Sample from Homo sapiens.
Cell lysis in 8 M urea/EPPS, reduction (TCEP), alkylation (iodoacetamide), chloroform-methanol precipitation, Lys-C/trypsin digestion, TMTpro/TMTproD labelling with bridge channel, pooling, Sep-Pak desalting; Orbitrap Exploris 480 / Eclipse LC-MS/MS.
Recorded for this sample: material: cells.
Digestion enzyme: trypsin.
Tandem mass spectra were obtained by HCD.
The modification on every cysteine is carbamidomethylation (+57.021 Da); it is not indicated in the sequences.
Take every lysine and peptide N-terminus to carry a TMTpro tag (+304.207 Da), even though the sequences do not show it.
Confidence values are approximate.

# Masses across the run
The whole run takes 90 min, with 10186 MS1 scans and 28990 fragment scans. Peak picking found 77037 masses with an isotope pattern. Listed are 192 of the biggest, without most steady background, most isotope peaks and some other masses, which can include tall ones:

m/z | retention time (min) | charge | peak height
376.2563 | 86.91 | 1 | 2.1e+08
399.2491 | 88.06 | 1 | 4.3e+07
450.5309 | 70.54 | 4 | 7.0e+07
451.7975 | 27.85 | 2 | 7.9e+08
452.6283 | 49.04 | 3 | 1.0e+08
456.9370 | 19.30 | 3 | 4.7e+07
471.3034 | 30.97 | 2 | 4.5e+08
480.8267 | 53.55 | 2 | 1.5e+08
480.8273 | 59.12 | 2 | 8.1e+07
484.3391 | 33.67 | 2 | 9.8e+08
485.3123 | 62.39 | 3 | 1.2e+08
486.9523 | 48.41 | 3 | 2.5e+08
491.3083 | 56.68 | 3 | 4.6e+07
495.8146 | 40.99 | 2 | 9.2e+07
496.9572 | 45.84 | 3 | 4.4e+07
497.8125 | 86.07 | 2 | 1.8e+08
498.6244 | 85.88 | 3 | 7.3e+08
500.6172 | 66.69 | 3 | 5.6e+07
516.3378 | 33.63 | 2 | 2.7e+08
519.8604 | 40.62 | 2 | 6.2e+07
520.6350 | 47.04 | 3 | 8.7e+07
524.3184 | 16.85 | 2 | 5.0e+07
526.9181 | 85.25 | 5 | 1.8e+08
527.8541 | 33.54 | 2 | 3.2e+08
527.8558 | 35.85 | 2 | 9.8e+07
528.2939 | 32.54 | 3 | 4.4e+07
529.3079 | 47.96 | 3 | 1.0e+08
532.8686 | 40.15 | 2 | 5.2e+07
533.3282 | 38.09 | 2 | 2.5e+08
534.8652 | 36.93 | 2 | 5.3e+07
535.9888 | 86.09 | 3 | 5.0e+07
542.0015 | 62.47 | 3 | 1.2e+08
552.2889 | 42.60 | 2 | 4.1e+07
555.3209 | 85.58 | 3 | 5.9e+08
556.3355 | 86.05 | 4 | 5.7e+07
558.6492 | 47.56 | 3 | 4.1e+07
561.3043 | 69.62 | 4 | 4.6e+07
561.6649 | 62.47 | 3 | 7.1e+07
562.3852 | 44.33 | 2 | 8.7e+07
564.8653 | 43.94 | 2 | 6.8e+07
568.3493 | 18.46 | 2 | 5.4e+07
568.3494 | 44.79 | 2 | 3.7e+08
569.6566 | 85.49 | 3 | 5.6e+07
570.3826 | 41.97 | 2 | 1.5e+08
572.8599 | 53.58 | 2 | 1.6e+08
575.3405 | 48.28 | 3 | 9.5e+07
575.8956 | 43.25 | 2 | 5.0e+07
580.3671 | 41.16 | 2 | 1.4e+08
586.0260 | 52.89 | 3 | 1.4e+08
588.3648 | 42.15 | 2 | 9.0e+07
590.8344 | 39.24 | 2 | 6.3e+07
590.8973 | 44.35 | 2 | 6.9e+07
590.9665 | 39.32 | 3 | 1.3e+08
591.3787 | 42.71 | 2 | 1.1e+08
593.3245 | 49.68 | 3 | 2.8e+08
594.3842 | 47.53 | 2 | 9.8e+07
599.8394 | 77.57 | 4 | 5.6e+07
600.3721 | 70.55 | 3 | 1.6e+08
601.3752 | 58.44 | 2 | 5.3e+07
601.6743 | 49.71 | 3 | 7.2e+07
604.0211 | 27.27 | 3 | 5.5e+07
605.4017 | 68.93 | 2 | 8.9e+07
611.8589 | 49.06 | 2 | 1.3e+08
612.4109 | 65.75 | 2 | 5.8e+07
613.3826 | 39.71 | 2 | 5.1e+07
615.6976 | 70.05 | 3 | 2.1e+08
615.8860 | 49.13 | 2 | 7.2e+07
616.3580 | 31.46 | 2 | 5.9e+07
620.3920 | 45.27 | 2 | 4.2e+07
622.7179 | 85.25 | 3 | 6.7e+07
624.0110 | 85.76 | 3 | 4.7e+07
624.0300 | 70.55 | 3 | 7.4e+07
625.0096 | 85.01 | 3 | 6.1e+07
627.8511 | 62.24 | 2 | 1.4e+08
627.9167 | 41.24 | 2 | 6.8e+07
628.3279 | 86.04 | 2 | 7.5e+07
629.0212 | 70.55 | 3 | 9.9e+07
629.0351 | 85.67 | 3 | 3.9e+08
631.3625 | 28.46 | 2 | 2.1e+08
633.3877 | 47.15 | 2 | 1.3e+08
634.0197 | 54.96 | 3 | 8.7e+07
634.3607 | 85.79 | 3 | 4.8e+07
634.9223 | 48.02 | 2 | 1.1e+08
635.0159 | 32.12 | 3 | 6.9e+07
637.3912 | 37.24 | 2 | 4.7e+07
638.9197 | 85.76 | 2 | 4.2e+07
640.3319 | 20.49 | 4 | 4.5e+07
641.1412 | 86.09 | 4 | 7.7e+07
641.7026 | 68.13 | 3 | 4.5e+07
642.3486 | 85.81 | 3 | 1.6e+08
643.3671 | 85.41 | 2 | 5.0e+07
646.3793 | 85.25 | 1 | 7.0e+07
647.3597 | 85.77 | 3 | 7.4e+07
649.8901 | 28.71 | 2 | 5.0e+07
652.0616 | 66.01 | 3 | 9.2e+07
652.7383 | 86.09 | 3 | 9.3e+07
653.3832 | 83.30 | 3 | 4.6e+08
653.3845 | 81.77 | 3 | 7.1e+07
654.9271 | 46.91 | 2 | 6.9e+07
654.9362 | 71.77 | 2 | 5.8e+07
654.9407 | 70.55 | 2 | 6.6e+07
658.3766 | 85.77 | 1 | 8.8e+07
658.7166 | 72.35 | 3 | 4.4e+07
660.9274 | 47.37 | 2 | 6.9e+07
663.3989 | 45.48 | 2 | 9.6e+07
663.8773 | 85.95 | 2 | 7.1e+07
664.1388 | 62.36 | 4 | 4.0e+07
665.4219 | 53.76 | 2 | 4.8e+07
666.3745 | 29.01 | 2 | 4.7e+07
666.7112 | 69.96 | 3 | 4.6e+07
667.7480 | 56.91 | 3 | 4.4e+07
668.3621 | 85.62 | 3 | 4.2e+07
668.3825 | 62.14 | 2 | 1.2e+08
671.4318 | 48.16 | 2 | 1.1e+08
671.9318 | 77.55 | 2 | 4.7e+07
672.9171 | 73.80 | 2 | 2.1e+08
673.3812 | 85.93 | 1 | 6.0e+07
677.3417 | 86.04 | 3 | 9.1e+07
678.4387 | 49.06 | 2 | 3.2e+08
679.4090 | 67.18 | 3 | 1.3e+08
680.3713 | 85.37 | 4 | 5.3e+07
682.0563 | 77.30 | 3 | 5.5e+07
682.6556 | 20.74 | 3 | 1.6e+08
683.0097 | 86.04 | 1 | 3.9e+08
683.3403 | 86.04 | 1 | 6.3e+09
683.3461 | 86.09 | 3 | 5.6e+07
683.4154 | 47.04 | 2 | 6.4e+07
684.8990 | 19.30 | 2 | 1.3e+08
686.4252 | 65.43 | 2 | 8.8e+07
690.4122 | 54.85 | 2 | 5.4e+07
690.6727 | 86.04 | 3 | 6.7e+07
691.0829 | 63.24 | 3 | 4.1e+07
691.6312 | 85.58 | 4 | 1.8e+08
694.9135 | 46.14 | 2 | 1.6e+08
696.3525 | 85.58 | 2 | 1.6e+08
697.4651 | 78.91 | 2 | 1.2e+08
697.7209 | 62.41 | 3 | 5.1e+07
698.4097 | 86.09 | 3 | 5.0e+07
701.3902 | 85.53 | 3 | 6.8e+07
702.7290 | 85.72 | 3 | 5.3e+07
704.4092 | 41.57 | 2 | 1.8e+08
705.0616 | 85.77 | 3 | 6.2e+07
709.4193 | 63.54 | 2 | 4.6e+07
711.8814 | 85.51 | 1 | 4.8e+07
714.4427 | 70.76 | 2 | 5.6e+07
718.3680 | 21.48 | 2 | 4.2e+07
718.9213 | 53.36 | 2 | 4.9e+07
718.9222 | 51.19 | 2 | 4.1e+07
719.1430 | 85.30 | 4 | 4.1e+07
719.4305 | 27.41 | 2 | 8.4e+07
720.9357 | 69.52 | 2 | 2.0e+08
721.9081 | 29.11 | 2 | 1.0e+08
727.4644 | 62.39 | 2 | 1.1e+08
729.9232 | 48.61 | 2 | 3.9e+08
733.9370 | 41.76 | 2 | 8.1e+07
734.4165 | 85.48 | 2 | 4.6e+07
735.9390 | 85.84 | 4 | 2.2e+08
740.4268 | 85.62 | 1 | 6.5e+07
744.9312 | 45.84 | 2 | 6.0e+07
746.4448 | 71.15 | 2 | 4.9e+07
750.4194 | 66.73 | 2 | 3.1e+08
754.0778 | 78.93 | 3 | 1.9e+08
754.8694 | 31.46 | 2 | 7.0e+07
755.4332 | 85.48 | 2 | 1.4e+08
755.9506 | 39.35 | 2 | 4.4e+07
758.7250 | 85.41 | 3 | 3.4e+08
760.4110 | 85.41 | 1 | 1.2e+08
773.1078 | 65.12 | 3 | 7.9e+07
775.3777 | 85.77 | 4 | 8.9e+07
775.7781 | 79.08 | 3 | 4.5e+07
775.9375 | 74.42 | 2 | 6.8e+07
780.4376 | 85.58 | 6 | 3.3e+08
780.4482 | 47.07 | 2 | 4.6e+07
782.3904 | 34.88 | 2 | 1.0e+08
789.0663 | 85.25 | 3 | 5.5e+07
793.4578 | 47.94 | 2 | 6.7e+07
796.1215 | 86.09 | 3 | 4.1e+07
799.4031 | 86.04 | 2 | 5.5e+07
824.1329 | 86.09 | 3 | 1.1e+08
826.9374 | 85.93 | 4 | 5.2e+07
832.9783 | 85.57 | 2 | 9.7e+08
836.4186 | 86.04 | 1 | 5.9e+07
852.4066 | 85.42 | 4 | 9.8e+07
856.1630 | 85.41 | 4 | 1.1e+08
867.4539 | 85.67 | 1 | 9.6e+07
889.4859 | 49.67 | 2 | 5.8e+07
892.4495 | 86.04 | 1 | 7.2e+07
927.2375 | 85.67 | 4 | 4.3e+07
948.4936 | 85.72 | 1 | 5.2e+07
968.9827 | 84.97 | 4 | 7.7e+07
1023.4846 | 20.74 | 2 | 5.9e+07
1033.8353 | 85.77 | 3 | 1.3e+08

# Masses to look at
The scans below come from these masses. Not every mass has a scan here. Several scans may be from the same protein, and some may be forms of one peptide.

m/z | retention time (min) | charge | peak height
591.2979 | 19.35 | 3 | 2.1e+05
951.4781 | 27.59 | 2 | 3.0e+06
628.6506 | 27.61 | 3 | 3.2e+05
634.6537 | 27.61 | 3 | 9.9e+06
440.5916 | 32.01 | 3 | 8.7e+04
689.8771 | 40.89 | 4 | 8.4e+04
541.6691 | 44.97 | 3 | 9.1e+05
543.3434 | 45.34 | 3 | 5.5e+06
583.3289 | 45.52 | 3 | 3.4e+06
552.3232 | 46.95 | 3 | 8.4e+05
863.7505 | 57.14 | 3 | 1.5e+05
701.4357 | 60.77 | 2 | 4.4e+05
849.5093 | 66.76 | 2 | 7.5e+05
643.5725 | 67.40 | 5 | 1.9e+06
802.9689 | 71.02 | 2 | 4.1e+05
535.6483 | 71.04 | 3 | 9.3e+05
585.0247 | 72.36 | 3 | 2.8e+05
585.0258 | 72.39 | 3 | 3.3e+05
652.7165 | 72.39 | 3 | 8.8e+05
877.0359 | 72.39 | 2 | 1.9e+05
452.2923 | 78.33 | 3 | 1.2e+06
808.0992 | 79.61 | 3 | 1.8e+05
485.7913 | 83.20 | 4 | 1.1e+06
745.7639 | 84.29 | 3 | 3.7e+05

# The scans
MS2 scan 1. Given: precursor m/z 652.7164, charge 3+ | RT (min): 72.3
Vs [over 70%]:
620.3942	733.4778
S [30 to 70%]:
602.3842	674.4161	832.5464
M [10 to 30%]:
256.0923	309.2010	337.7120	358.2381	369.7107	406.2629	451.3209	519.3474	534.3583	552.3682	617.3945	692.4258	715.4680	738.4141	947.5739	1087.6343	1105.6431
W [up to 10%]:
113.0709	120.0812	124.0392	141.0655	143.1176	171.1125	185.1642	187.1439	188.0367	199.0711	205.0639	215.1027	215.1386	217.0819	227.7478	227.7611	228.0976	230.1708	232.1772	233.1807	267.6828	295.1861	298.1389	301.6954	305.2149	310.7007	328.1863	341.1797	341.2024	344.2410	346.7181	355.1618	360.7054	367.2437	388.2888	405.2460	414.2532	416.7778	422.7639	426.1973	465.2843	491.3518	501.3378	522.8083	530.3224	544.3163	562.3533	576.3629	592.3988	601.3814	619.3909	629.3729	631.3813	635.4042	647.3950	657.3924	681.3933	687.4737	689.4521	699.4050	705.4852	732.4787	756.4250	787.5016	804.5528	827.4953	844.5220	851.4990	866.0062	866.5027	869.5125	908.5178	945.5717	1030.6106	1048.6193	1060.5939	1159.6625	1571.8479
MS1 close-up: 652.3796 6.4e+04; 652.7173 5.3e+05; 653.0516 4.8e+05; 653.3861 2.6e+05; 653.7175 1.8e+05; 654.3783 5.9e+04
Hits:
- TLTIVDTGIGM[Oxidation]T[Dehydrated]K 0.70
- another sequence or form 0.30
Source protein: Heat shock protein HSP 90-beta (HSP90AB1, P08238) (or a close relative), if the peptide is right
Peak annotations:
  451.3209 y1
  534.3583 y2
  267.6828 y2++
  681.3933 y3
  341.2024 y3++
  738.4141 y4
  369.7107 y4++
  851.4990 y5
  908.5178 y6
  406.2629 b1
  519.3474 b2
  620.3942 b3
  733.4778 b4
  832.5464 b5
  947.5739 b6
  1048.6193 b7
  1105.6431 b8
  617.3945 y3-CH4SO
  309.2010 y3-CH4SO++
  674.4161 y4-CH4SO
  337.7120 y4-CH4SO++
  360.7054 y4-H2O++
  787.5016 y5-CH4SO
  844.5220 y6-CH4SO
  945.5717 y7-CH4SO
  1060.5939 y8-CH4SO
  1159.6625 y9-CH4SO
  501.3378 b2-H2O
  602.3842 b3-H2O
  715.4680 b4-H2O
  1030.6106 b7-H2O
  1087.6343 b8-H2O
  491.3518 a2
  592.3988 a3
  705.4852 a4
  804.5528 a5
  631.3813 parent-CH4SO+++
  143.1176 GI-CO internal
  171.1125 GI internal
  187.1439 LT-CO internal
  199.0711 DT-H2O internal
  205.0639 GM[Oxidation] internal
  215.1027 VD internal
  215.1386 LT internal
  217.0819 DT internal
  328.1863 IVD internal
  305.2149 whole tag

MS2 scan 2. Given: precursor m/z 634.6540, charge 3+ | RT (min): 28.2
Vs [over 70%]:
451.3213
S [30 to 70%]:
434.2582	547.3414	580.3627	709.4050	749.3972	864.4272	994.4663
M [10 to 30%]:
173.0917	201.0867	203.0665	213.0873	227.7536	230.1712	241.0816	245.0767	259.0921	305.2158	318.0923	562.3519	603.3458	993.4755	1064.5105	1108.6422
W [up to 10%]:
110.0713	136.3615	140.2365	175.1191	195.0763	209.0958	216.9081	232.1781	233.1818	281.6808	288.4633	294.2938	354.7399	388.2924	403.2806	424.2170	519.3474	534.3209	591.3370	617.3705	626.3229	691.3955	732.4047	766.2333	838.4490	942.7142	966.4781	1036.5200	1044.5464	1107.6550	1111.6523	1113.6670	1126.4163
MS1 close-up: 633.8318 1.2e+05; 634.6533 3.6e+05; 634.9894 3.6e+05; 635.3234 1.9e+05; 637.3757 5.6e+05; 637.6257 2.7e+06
Hits:
- EISDDEAEEEK 0.99
Source protein: Heat shock protein HSP 90-beta (HSP90AB1, P08238) (or a close relative)
Peak annotations:
  451.3213 y1
  580.3627 y2
  709.4050 y3
  838.4490 y4
  434.2582 b1
  547.3414 b2
  749.3972 b4
  864.4272 b5
  993.4755 b6
  1064.5105 b7
  562.3519 y2-H2O
  281.6808 y2-H2O++
  691.3955 y3-H2O
  519.3474 a2
  1036.5200 a7
  173.0917 EA-CO internal
  201.0867 EA internal
  203.0665 SD internal
  241.0816 EE-H2O internal
  245.0767 DE internal
  259.0921 EE internal
  318.0923 SDD internal
  305.2158 whole tag

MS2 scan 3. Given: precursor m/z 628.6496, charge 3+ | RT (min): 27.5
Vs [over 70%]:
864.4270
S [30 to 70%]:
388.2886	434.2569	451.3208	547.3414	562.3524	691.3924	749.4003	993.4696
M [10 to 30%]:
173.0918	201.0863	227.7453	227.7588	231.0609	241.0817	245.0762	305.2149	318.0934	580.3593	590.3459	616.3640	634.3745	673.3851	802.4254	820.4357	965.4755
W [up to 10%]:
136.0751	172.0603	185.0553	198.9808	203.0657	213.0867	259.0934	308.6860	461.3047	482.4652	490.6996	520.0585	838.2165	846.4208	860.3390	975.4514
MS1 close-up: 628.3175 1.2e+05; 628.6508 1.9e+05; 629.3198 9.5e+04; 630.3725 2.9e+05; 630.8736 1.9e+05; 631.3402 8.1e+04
Against scan 2, this peptide measures about 18.01 Da lighter. The peaks in common include that scan's b1, b2, b4, b5, b6, y1 and y2. Shifted by that mass: scan 2's y3 to 691.3924, y4 to 820.4357.
Hits:
- EISDDEAEE[Dehydrated]EK 0.55
- EISDDEAEEE[Dehydrated]K 0.35
Source protein: Heat shock protein HSP 90-beta (HSP90AB1, P08238) (or a close relative)
Peak annotations (best match):
  451.3208 y1
  580.3593 y2
  691.3924 y3
  820.4357 y4
  434.2569 b1
  547.3414 b2
  634.3745 b3
  749.4003 b4
  864.4270 b5
  993.4696 b6
  562.3524 y2-H2O
  673.3851 y3-H2O
  802.4254 y4-H2O
  616.3640 b3-H2O
  846.4208 b5-H2O
  975.4514 b6-H2O
  965.4755 a6
  173.0918 EA-CO internal
  185.0553 SD-H2O internal
  201.0863 EA internal
  203.0657 SD internal
  213.0867 EE[Dehydrated]-CO internal
  231.0609 DD internal
  241.0817 EE[Dehydrated] internal
  245.0762 DE internal
  318.0934 SDD internal
  305.2149 whole tag

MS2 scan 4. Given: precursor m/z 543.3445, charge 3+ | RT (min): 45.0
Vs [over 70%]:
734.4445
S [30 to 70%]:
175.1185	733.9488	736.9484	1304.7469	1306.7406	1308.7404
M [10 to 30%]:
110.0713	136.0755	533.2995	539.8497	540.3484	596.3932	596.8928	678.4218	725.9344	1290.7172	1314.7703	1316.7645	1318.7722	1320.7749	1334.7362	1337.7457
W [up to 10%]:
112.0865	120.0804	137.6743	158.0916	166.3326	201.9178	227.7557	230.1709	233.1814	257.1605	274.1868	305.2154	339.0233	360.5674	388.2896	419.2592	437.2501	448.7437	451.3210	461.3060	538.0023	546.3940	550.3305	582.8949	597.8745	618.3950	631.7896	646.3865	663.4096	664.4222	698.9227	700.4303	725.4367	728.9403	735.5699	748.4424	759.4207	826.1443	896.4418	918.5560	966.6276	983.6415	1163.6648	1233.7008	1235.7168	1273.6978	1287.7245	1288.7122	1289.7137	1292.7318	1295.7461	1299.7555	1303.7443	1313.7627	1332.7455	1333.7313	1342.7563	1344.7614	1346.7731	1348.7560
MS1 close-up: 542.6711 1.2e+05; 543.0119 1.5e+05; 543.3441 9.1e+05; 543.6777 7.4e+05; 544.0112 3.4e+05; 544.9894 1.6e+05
Hits:
- NNIKLYVR 0.90
Source protein: Heat shock protein HSP 90-beta (HSP90AB1, P08238) (or a close relative)
Peak annotations:
  175.1185 y1
  274.1868 y2
  437.2501 y3
  550.3305 y4
  419.2592 b1
  533.2995 b2
  646.3865 b3
  539.8497 b4++
  596.3932 b5++
  158.0916 y1-NH3
  257.1605 y2-NH3
  618.3950 a3
  112.0865 Imm-R-NH3
  136.0755 Imm-Y
  305.2154 whole tag

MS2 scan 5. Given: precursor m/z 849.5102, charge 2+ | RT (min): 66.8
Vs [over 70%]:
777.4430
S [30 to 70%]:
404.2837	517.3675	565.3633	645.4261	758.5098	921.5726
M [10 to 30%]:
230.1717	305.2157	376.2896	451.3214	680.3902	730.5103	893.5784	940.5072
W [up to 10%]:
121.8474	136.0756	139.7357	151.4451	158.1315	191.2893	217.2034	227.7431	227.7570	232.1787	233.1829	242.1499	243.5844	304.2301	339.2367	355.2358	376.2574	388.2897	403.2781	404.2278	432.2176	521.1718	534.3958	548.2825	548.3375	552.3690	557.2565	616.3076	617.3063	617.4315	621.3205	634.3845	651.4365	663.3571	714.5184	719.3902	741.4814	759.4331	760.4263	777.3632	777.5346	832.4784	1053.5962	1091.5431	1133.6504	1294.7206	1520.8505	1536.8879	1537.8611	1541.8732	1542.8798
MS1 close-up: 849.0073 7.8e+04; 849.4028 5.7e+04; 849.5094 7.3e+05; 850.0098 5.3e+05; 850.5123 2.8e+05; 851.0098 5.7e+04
Hits:
- VLQLYPN[Deamidated]NK 0.99
Source protein: Peptidyl-prolyl cis-trans isomerase FKBP4 (FKBP4, Q02790)
Peak annotations:
  451.3214 y1
  565.3633 y2
  680.3902 y3
  777.4430 y4
  940.5072 y5
  1053.5962 y6
  404.2837 b1
  517.3675 b2
  645.4261 b3
  758.5098 b4
  921.5726 b5
  1133.6504 b7
  548.3375 y2-NH3
  663.3571 y3-NH3
  759.4331 y4-H2O
  741.4814 b4-NH3
  376.2896 a1
  617.4315 a3
  730.5103 a4
  893.5784 a5
  242.1499 LQ internal
  355.2358 LQL internal
  136.0756 Imm-Y
  305.2157 whole tag

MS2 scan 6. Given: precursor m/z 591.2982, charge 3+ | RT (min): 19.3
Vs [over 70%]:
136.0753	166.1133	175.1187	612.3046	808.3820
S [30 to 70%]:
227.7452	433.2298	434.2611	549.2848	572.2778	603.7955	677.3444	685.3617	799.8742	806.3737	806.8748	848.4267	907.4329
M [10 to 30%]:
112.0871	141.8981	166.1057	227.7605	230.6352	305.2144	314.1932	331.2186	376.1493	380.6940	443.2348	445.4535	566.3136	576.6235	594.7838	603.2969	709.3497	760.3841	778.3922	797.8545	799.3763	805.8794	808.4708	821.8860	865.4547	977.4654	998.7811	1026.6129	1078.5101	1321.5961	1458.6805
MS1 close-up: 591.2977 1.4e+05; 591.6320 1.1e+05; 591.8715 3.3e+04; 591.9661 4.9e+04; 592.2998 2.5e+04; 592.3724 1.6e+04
Hits:
- EDQTEYLEERR 0.99
Source protein: Heat shock protein HSP 90-beta (HSP90AB1, P08238) (or a close relative)
Peak annotations:
  175.1187 y1
  331.2186 y2
  166.1133 y2++
  230.6352 y3++
  865.4547 y6
  433.2298 y6++
  612.3046 y9++
  434.2611 b1
  549.2848 b2
  677.3444 b3
  778.3922 b4
  907.4329 b5
  799.3763 b10++
  314.1932 y2-NH3
  443.2348 y3-NH3
  572.2778 y4-NH3
  685.3617 y5-NH3
  848.4267 y6-NH3
  977.4654 y7-NH3
  1078.5101 y8-NH3
  603.2969 y9-H2O++
  603.7955 y9-NH3++
  1321.5961 y10-NH3
  760.3841 b4-H2O
  112.0871 Imm-R-NH3
  136.0753 Imm-Y
  305.2144 whole tag
  799.8742 b10++ M+1

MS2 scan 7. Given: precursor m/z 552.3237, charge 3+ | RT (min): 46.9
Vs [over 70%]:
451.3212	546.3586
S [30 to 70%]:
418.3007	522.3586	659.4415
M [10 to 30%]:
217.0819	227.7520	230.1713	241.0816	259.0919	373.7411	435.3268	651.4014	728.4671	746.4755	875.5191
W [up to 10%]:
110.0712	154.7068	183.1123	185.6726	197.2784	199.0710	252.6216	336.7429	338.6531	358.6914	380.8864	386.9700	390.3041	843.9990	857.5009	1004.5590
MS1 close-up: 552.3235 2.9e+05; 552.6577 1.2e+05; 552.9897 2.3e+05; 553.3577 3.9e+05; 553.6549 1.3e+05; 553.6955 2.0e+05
Hits:
- LQLSEEEAK 0.99
Source protein: Unconventional myosin-Va (MYO5A, Q9Y4I1)
Peak annotations:
  451.3212 y1
  522.3586 y2
  651.4014 y3
  418.3007 b1
  546.3586 b2
  659.4415 b3
  746.4755 b4
  875.5191 b5
  1004.5590 b6
  728.4671 b4-H2O
  857.5009 b5-H2O
  390.3041 a1
  199.0710 SE-H2O internal
  217.0819 SE internal
  241.0816 EE-H2O internal
  259.0919 EE internal

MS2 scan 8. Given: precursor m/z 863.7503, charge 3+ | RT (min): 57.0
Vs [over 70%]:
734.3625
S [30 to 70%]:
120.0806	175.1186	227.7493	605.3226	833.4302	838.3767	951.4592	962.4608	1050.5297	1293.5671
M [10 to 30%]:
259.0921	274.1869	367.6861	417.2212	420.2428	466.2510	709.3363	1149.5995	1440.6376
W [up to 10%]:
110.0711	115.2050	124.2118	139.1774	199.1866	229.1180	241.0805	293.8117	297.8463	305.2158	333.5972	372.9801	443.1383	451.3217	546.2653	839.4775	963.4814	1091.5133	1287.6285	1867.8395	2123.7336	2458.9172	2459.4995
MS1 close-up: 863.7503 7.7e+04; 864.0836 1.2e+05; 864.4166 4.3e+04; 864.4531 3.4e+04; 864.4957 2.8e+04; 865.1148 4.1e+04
Hits:
- DGQEVEESDFVVLENEGPHR 0.99
Source protein: Obscurin-like protein 1 (OBSL1, O75147)
Peak annotations:
  175.1186 y1
  466.2510 y4
  709.3363 y6
  838.3767 y7
  951.4592 y8
  1050.5297 y9
  1149.5995 y10
  420.2428 b1
  605.3226 b3
  734.3625 b4
  833.4302 b5
  1091.5133 b7
  1293.5671 b9
  1440.6376 b10
  229.1180 EV internal
  241.0805 EE-H2O internal
  259.0921 EE internal
  110.0711 Imm-H
  120.0806 Imm-F
  305.2158 whole tag

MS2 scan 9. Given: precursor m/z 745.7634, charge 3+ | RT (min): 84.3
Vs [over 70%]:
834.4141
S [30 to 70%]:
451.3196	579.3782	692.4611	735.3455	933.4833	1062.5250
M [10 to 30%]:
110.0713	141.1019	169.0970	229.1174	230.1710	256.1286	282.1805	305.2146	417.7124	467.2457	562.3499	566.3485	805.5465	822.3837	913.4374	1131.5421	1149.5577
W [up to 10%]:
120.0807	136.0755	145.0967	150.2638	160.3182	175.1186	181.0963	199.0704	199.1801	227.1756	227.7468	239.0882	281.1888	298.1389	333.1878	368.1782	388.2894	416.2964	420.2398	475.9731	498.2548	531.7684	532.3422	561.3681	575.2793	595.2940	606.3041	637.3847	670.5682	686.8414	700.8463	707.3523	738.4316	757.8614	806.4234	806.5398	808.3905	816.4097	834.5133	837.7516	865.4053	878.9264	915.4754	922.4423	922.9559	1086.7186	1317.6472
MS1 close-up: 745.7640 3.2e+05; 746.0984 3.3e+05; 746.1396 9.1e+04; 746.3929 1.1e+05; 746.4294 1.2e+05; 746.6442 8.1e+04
Hits:
- DGEEVVESPALLLQK 0.99
Source protein: Obscurin-like protein 1 (OBSL1, O75147)
Peak annotations:
  451.3196 y1
  579.3782 y2
  692.4611 y3
  805.5465 y4
  1086.7186 y7
  420.2398 b1
  606.3041 b3
  735.3455 b4
  834.4141 b5
  933.4833 b6
  1062.5250 b7
  1149.5577 b8
  1317.6472 b10
  561.3681 y2-H2O
  562.3499 y2-NH3
  816.4097 b5-H2O
  915.4754 b6-H2O
  1131.5421 b8-H2O
  707.3523 a4
  806.4234 a5
  141.1019 PA-CO internal
  169.0970 PA internal
  199.1801 LL-CO internal
  227.1756 LL internal
  229.1174 EV internal
  256.1286 SPA internal
  282.1805 PAL internal
  305.2146 whole tag

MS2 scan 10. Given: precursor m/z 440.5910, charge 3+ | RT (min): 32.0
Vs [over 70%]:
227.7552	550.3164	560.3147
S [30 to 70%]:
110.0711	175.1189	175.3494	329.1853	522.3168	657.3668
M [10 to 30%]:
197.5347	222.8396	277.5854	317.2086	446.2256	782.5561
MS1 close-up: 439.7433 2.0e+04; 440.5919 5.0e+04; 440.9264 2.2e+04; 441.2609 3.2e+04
Hits:
- ASSLPGSLQR 0.90
Source protein: CLIP-associating protein 2 (CLASP2, O75122)
Peak annotations:
  175.1189 y1
  560.3147 y5
  657.3668 y6
  329.1853 y6++
  550.3164 b3
  522.3168 a3

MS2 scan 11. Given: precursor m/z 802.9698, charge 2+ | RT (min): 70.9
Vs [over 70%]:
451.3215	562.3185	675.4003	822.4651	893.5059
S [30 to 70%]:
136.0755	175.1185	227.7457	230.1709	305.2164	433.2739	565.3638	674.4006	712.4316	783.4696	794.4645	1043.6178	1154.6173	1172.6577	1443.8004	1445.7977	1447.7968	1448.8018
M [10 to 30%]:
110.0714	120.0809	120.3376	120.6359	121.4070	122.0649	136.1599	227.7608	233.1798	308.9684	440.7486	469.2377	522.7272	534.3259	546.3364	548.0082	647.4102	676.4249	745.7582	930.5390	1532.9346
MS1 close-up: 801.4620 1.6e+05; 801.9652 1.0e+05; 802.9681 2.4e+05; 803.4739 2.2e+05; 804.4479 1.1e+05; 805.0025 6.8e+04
Hits:
- QELFAFNK 0.99
Source protein: Lethal(2) giant larvae protein homolog 1 (LLGL1, Q15334)
Peak annotations:
  451.3215 y1
  565.3638 y2
  712.4316 y3
  783.4696 y4
  930.5390 y5
  1043.6178 y6
  1172.6577 y7
  433.2739 b1
  562.3185 b2
  675.4003 b3
  822.4651 b4
  893.5059 b5
  1154.6173 b7
  534.3259 a2
  647.4102 a3
  120.0809 Imm-F
  305.2164 whole tag

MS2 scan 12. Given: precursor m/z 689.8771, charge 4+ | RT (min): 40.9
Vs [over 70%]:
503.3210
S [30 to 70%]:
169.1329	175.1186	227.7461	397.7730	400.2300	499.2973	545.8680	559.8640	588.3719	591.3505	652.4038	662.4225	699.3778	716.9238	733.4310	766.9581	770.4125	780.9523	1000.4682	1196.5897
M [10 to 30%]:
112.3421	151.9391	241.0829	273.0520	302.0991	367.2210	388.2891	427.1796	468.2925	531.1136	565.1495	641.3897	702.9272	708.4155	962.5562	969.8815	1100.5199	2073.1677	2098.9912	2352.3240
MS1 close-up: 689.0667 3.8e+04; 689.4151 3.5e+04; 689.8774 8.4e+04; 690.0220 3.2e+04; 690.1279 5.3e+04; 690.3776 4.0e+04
Hits:
- GKPNIGQEQPVDDAAEVPQR 0.99
Source protein: Protein OS-9 (OS9, Q13438)
Peak annotations:
  175.1186 y1
  400.2300 y3
  499.2973 y4
  699.3778 y6
  770.4125 y7
  1000.4682 y9
  1196.5897 y11
  397.7730 b2++
  503.3210 b4++
  559.8640 b5++
  588.3719 b6++
  652.4038 b7++
  716.9238 b8++
  780.9523 b9++
  708.4155 b8-NH3++
  302.0991 DDA internal
  427.1796 PVDD internal

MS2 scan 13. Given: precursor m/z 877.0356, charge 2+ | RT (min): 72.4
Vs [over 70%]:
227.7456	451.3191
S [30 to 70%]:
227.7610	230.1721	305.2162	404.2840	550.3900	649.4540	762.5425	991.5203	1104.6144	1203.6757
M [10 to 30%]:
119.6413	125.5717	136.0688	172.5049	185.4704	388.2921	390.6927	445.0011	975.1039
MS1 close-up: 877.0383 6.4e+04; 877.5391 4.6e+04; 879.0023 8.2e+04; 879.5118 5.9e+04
Hits:
- VEESELLVVK 0.99
Source protein: Obscurin-like protein 1 (OBSL1, O75147)
Peak annotations:
  451.3191 y1
  550.3900 y2
  649.4540 y3
  762.5425 y4
  404.2840 b1
  991.5203 b6
  1104.6144 b7
  1203.6757 b8
  305.2162 whole tag

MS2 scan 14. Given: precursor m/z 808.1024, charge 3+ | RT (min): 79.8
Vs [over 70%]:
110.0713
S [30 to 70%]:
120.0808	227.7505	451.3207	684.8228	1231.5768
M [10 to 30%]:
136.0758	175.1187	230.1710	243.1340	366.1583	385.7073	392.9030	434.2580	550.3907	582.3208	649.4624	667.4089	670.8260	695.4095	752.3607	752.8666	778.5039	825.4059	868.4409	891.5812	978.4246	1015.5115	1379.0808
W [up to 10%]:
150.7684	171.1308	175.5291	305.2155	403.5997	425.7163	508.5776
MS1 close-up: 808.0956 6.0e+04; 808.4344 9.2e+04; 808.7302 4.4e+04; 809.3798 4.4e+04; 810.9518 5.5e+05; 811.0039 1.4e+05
Hits:
- EFGTEFTDHYIEVVK 0.99
Source protein: Atypical kinase COQ8B, mitochondrial (COQ8B, Q96D53)
Peak annotations:
  451.3207 y1
  550.3907 y2
  649.4624 y3
  778.5039 y4
  891.5812 y5
  434.2580 b1
  868.4409 b5
  1015.5115 b6
  1231.5768 b8
  684.8228 b9++
  243.1340 IE internal
  110.0713 Imm-H
  120.0808 Imm-F
  136.0758 Imm-Y
  305.2155 whole tag

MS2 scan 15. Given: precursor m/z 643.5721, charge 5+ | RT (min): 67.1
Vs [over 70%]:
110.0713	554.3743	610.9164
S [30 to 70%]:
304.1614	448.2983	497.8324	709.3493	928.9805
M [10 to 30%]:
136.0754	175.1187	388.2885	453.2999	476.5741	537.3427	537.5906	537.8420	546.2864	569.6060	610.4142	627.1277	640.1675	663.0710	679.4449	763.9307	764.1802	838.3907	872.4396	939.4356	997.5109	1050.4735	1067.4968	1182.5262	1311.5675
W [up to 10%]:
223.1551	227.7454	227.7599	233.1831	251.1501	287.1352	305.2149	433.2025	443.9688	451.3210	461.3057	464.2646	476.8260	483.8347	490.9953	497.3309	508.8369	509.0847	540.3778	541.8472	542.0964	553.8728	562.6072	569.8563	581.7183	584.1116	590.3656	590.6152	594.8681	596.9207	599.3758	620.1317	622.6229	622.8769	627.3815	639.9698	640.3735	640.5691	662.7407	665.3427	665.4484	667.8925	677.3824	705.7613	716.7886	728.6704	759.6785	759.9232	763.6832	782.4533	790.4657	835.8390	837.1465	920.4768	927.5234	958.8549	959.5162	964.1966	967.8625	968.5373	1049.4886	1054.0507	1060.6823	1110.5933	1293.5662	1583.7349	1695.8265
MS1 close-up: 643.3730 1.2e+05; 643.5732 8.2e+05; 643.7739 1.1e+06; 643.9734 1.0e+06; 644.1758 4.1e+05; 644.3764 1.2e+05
Hits:
- GTKVILHLKEDQTEYLEER 0.99
Source protein: Heat shock protein HSP 90-beta (HSP90AB1, P08238) (or a close relative)
Peak annotations:
  175.1187 y1
  304.1614 y2
  433.2025 y3
  546.2864 y4
  709.3493 y5
  838.3907 y6
  939.4356 y7
  1067.4968 y8
  1182.5262 y9
  1311.5675 y10
  872.4396 y11++
  928.9805 y12++
  997.5109 y13++
  665.3427 y13+++
  1054.0507 y14++
  1110.5933 y15++
  448.2983 b3++
  497.8324 b4++
  554.3743 b5++
  610.9164 b6++
  679.4449 b7++
  453.2999 b7+++
  490.9953 b8+++
  835.8390 b14+++
  287.1352 y2-NH3
  1049.4886 y8-H2O
  1050.4735 y8-NH3
  1293.5662 y10-H2O
  920.4768 y12-NH3++
  639.9698 parent-H2O^5
  640.1675 parent-NH3^5
  223.1551 LH-CO internal
  251.1501 LH internal
  677.3824 KED internal
  790.4657 LKED internal
  110.0713 Imm-H
  136.0754 Imm-Y
  305.2149 whole tag
  640.3735 parent-NH3^5 M+1
  640.5691 parent-NH3^5 M+2

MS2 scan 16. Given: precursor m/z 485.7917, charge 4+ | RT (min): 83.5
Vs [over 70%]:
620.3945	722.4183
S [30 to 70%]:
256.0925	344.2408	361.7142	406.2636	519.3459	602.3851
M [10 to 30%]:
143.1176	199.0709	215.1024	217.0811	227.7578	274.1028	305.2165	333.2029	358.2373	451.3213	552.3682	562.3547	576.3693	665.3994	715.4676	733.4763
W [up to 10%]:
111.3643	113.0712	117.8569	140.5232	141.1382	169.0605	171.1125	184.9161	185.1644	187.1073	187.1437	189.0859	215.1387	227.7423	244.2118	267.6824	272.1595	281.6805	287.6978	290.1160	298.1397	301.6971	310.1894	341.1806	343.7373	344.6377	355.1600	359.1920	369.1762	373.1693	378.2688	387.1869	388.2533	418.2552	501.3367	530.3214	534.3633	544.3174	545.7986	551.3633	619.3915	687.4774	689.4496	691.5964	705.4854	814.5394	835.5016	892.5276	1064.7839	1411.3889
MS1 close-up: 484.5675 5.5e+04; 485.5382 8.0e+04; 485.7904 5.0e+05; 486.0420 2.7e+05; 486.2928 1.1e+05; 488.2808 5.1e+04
Hits:
- TLTIVDTGIGMT[Dehydrated]K 0.40
- TLTLVDTGIGMT[Dehydrated]K 0.40
- another sequence or form 0.20
Source protein: Heat shock protein HSP 90-beta (HSP90AB1, P08238) (or a close relative)
Peak annotations (best match):
  451.3213 y1
  534.3633 y2
  267.6824 y2++
  665.3994 y3
  333.2029 y3++
  722.4183 y4
  361.7142 y4++
  835.5016 y5
  418.2552 y5++
  892.5276 y6
  406.2636 b1
  519.3459 b2
  620.3945 b3
  733.4763 b4
  545.7986 y8-H2O++
  501.3367 b2-H2O
  602.3851 b3-H2O
  715.4676 b4-H2O
  814.5394 b5-H2O
  378.2688 a1
  705.4854 a4
  143.1176 GI-CO internal
  171.1125 GI internal
  187.1073 VD-CO internal
  187.1437 LT-CO internal
  189.0859 DT-CO internal
  199.0709 DT-H2O internal
  215.1024 VD internal
  215.1387 LT internal
  217.0811 DT internal
  256.0925 DTG-H2O internal
  272.1595 TGI internal
  274.1028 DTG internal
  373.1693 VDTG internal
  387.1869 DTGI internal
  305.2165 whole tag

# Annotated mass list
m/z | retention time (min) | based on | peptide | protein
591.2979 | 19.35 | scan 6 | EDQTEYLEERR | HSP90AB1 (or a close relative)
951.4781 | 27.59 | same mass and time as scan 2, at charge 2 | EISDDEAEEEK | HSP90AB1 (or a close relative)
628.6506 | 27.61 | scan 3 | EISDDEAEE[Dehydrated]EK (site uncertain) | HSP90AB1 (or a close relative)
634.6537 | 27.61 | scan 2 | EISDDEAEEEK | HSP90AB1 (or a close relative)
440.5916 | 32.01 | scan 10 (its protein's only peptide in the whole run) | ASSLPGSLQR | CLASP2 (rests on one peptide)
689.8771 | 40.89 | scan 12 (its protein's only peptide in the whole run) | GKPNIGQEQPVDDAAEVPQR | OS9 (rests on one peptide)
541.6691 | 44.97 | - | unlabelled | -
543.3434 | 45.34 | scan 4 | NNIKLYVR | HSP90AB1 (or a close relative)
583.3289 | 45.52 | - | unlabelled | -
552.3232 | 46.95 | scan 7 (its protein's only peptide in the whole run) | LQLSEEEAK | MYO5A (rests on one peptide)
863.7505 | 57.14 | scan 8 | DGQEVEESDFVVLENEGPHR | OBSL1
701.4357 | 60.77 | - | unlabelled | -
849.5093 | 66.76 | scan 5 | VLQLYPN[Deamidated]NK | FKBP4
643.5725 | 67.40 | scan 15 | GTKVILHLKEDQTEYLEER | HSP90AB1 (or a close relative)
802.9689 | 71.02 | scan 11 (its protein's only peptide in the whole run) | QELFAFNK | LLGL1 (rests on one peptide)
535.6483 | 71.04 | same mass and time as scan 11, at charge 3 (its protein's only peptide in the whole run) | QELFAFNK | LLGL1 (rests on one peptide)
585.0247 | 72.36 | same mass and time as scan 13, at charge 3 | VEESELLVVK | OBSL1
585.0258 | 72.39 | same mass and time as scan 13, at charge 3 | VEESELLVVK | OBSL1
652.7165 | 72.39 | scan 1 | TLTIVDTGIGM[Oxidation]T[Dehydrated]K (uncertain) | HSP90AB1 (or a close relative), if the peptide is right
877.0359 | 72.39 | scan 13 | VEESELLVVK | OBSL1
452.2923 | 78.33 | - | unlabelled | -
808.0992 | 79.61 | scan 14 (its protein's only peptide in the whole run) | EFGTEFTDHYIEVVK | COQ8B (rests on one peptide)
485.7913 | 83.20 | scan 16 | TLTIVDTGIGMT[Dehydrated]K (I or L uncertain) | HSP90AB1 (or a close relative)
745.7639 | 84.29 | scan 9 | DGEEVVESPALLLQK | OBSL1

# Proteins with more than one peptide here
- Scans 2, 3, 4, 6, 15 and 16: 5 peptides of Heat shock protein HSP 90-beta (HSP90AB1, P08238). These scans cover residues 83-95, 178-197, 224-234 and 351-358 of its 724 residues. Each could also come from a close relative. Scan 1 may belong here too.
- Scans 8, 9 and 13: 3 peptides of Obscurin-like protein 1 (OBSL1, O75147). These scans cover residues 756-765, 843-862 and 934-948 of its 1896 residues.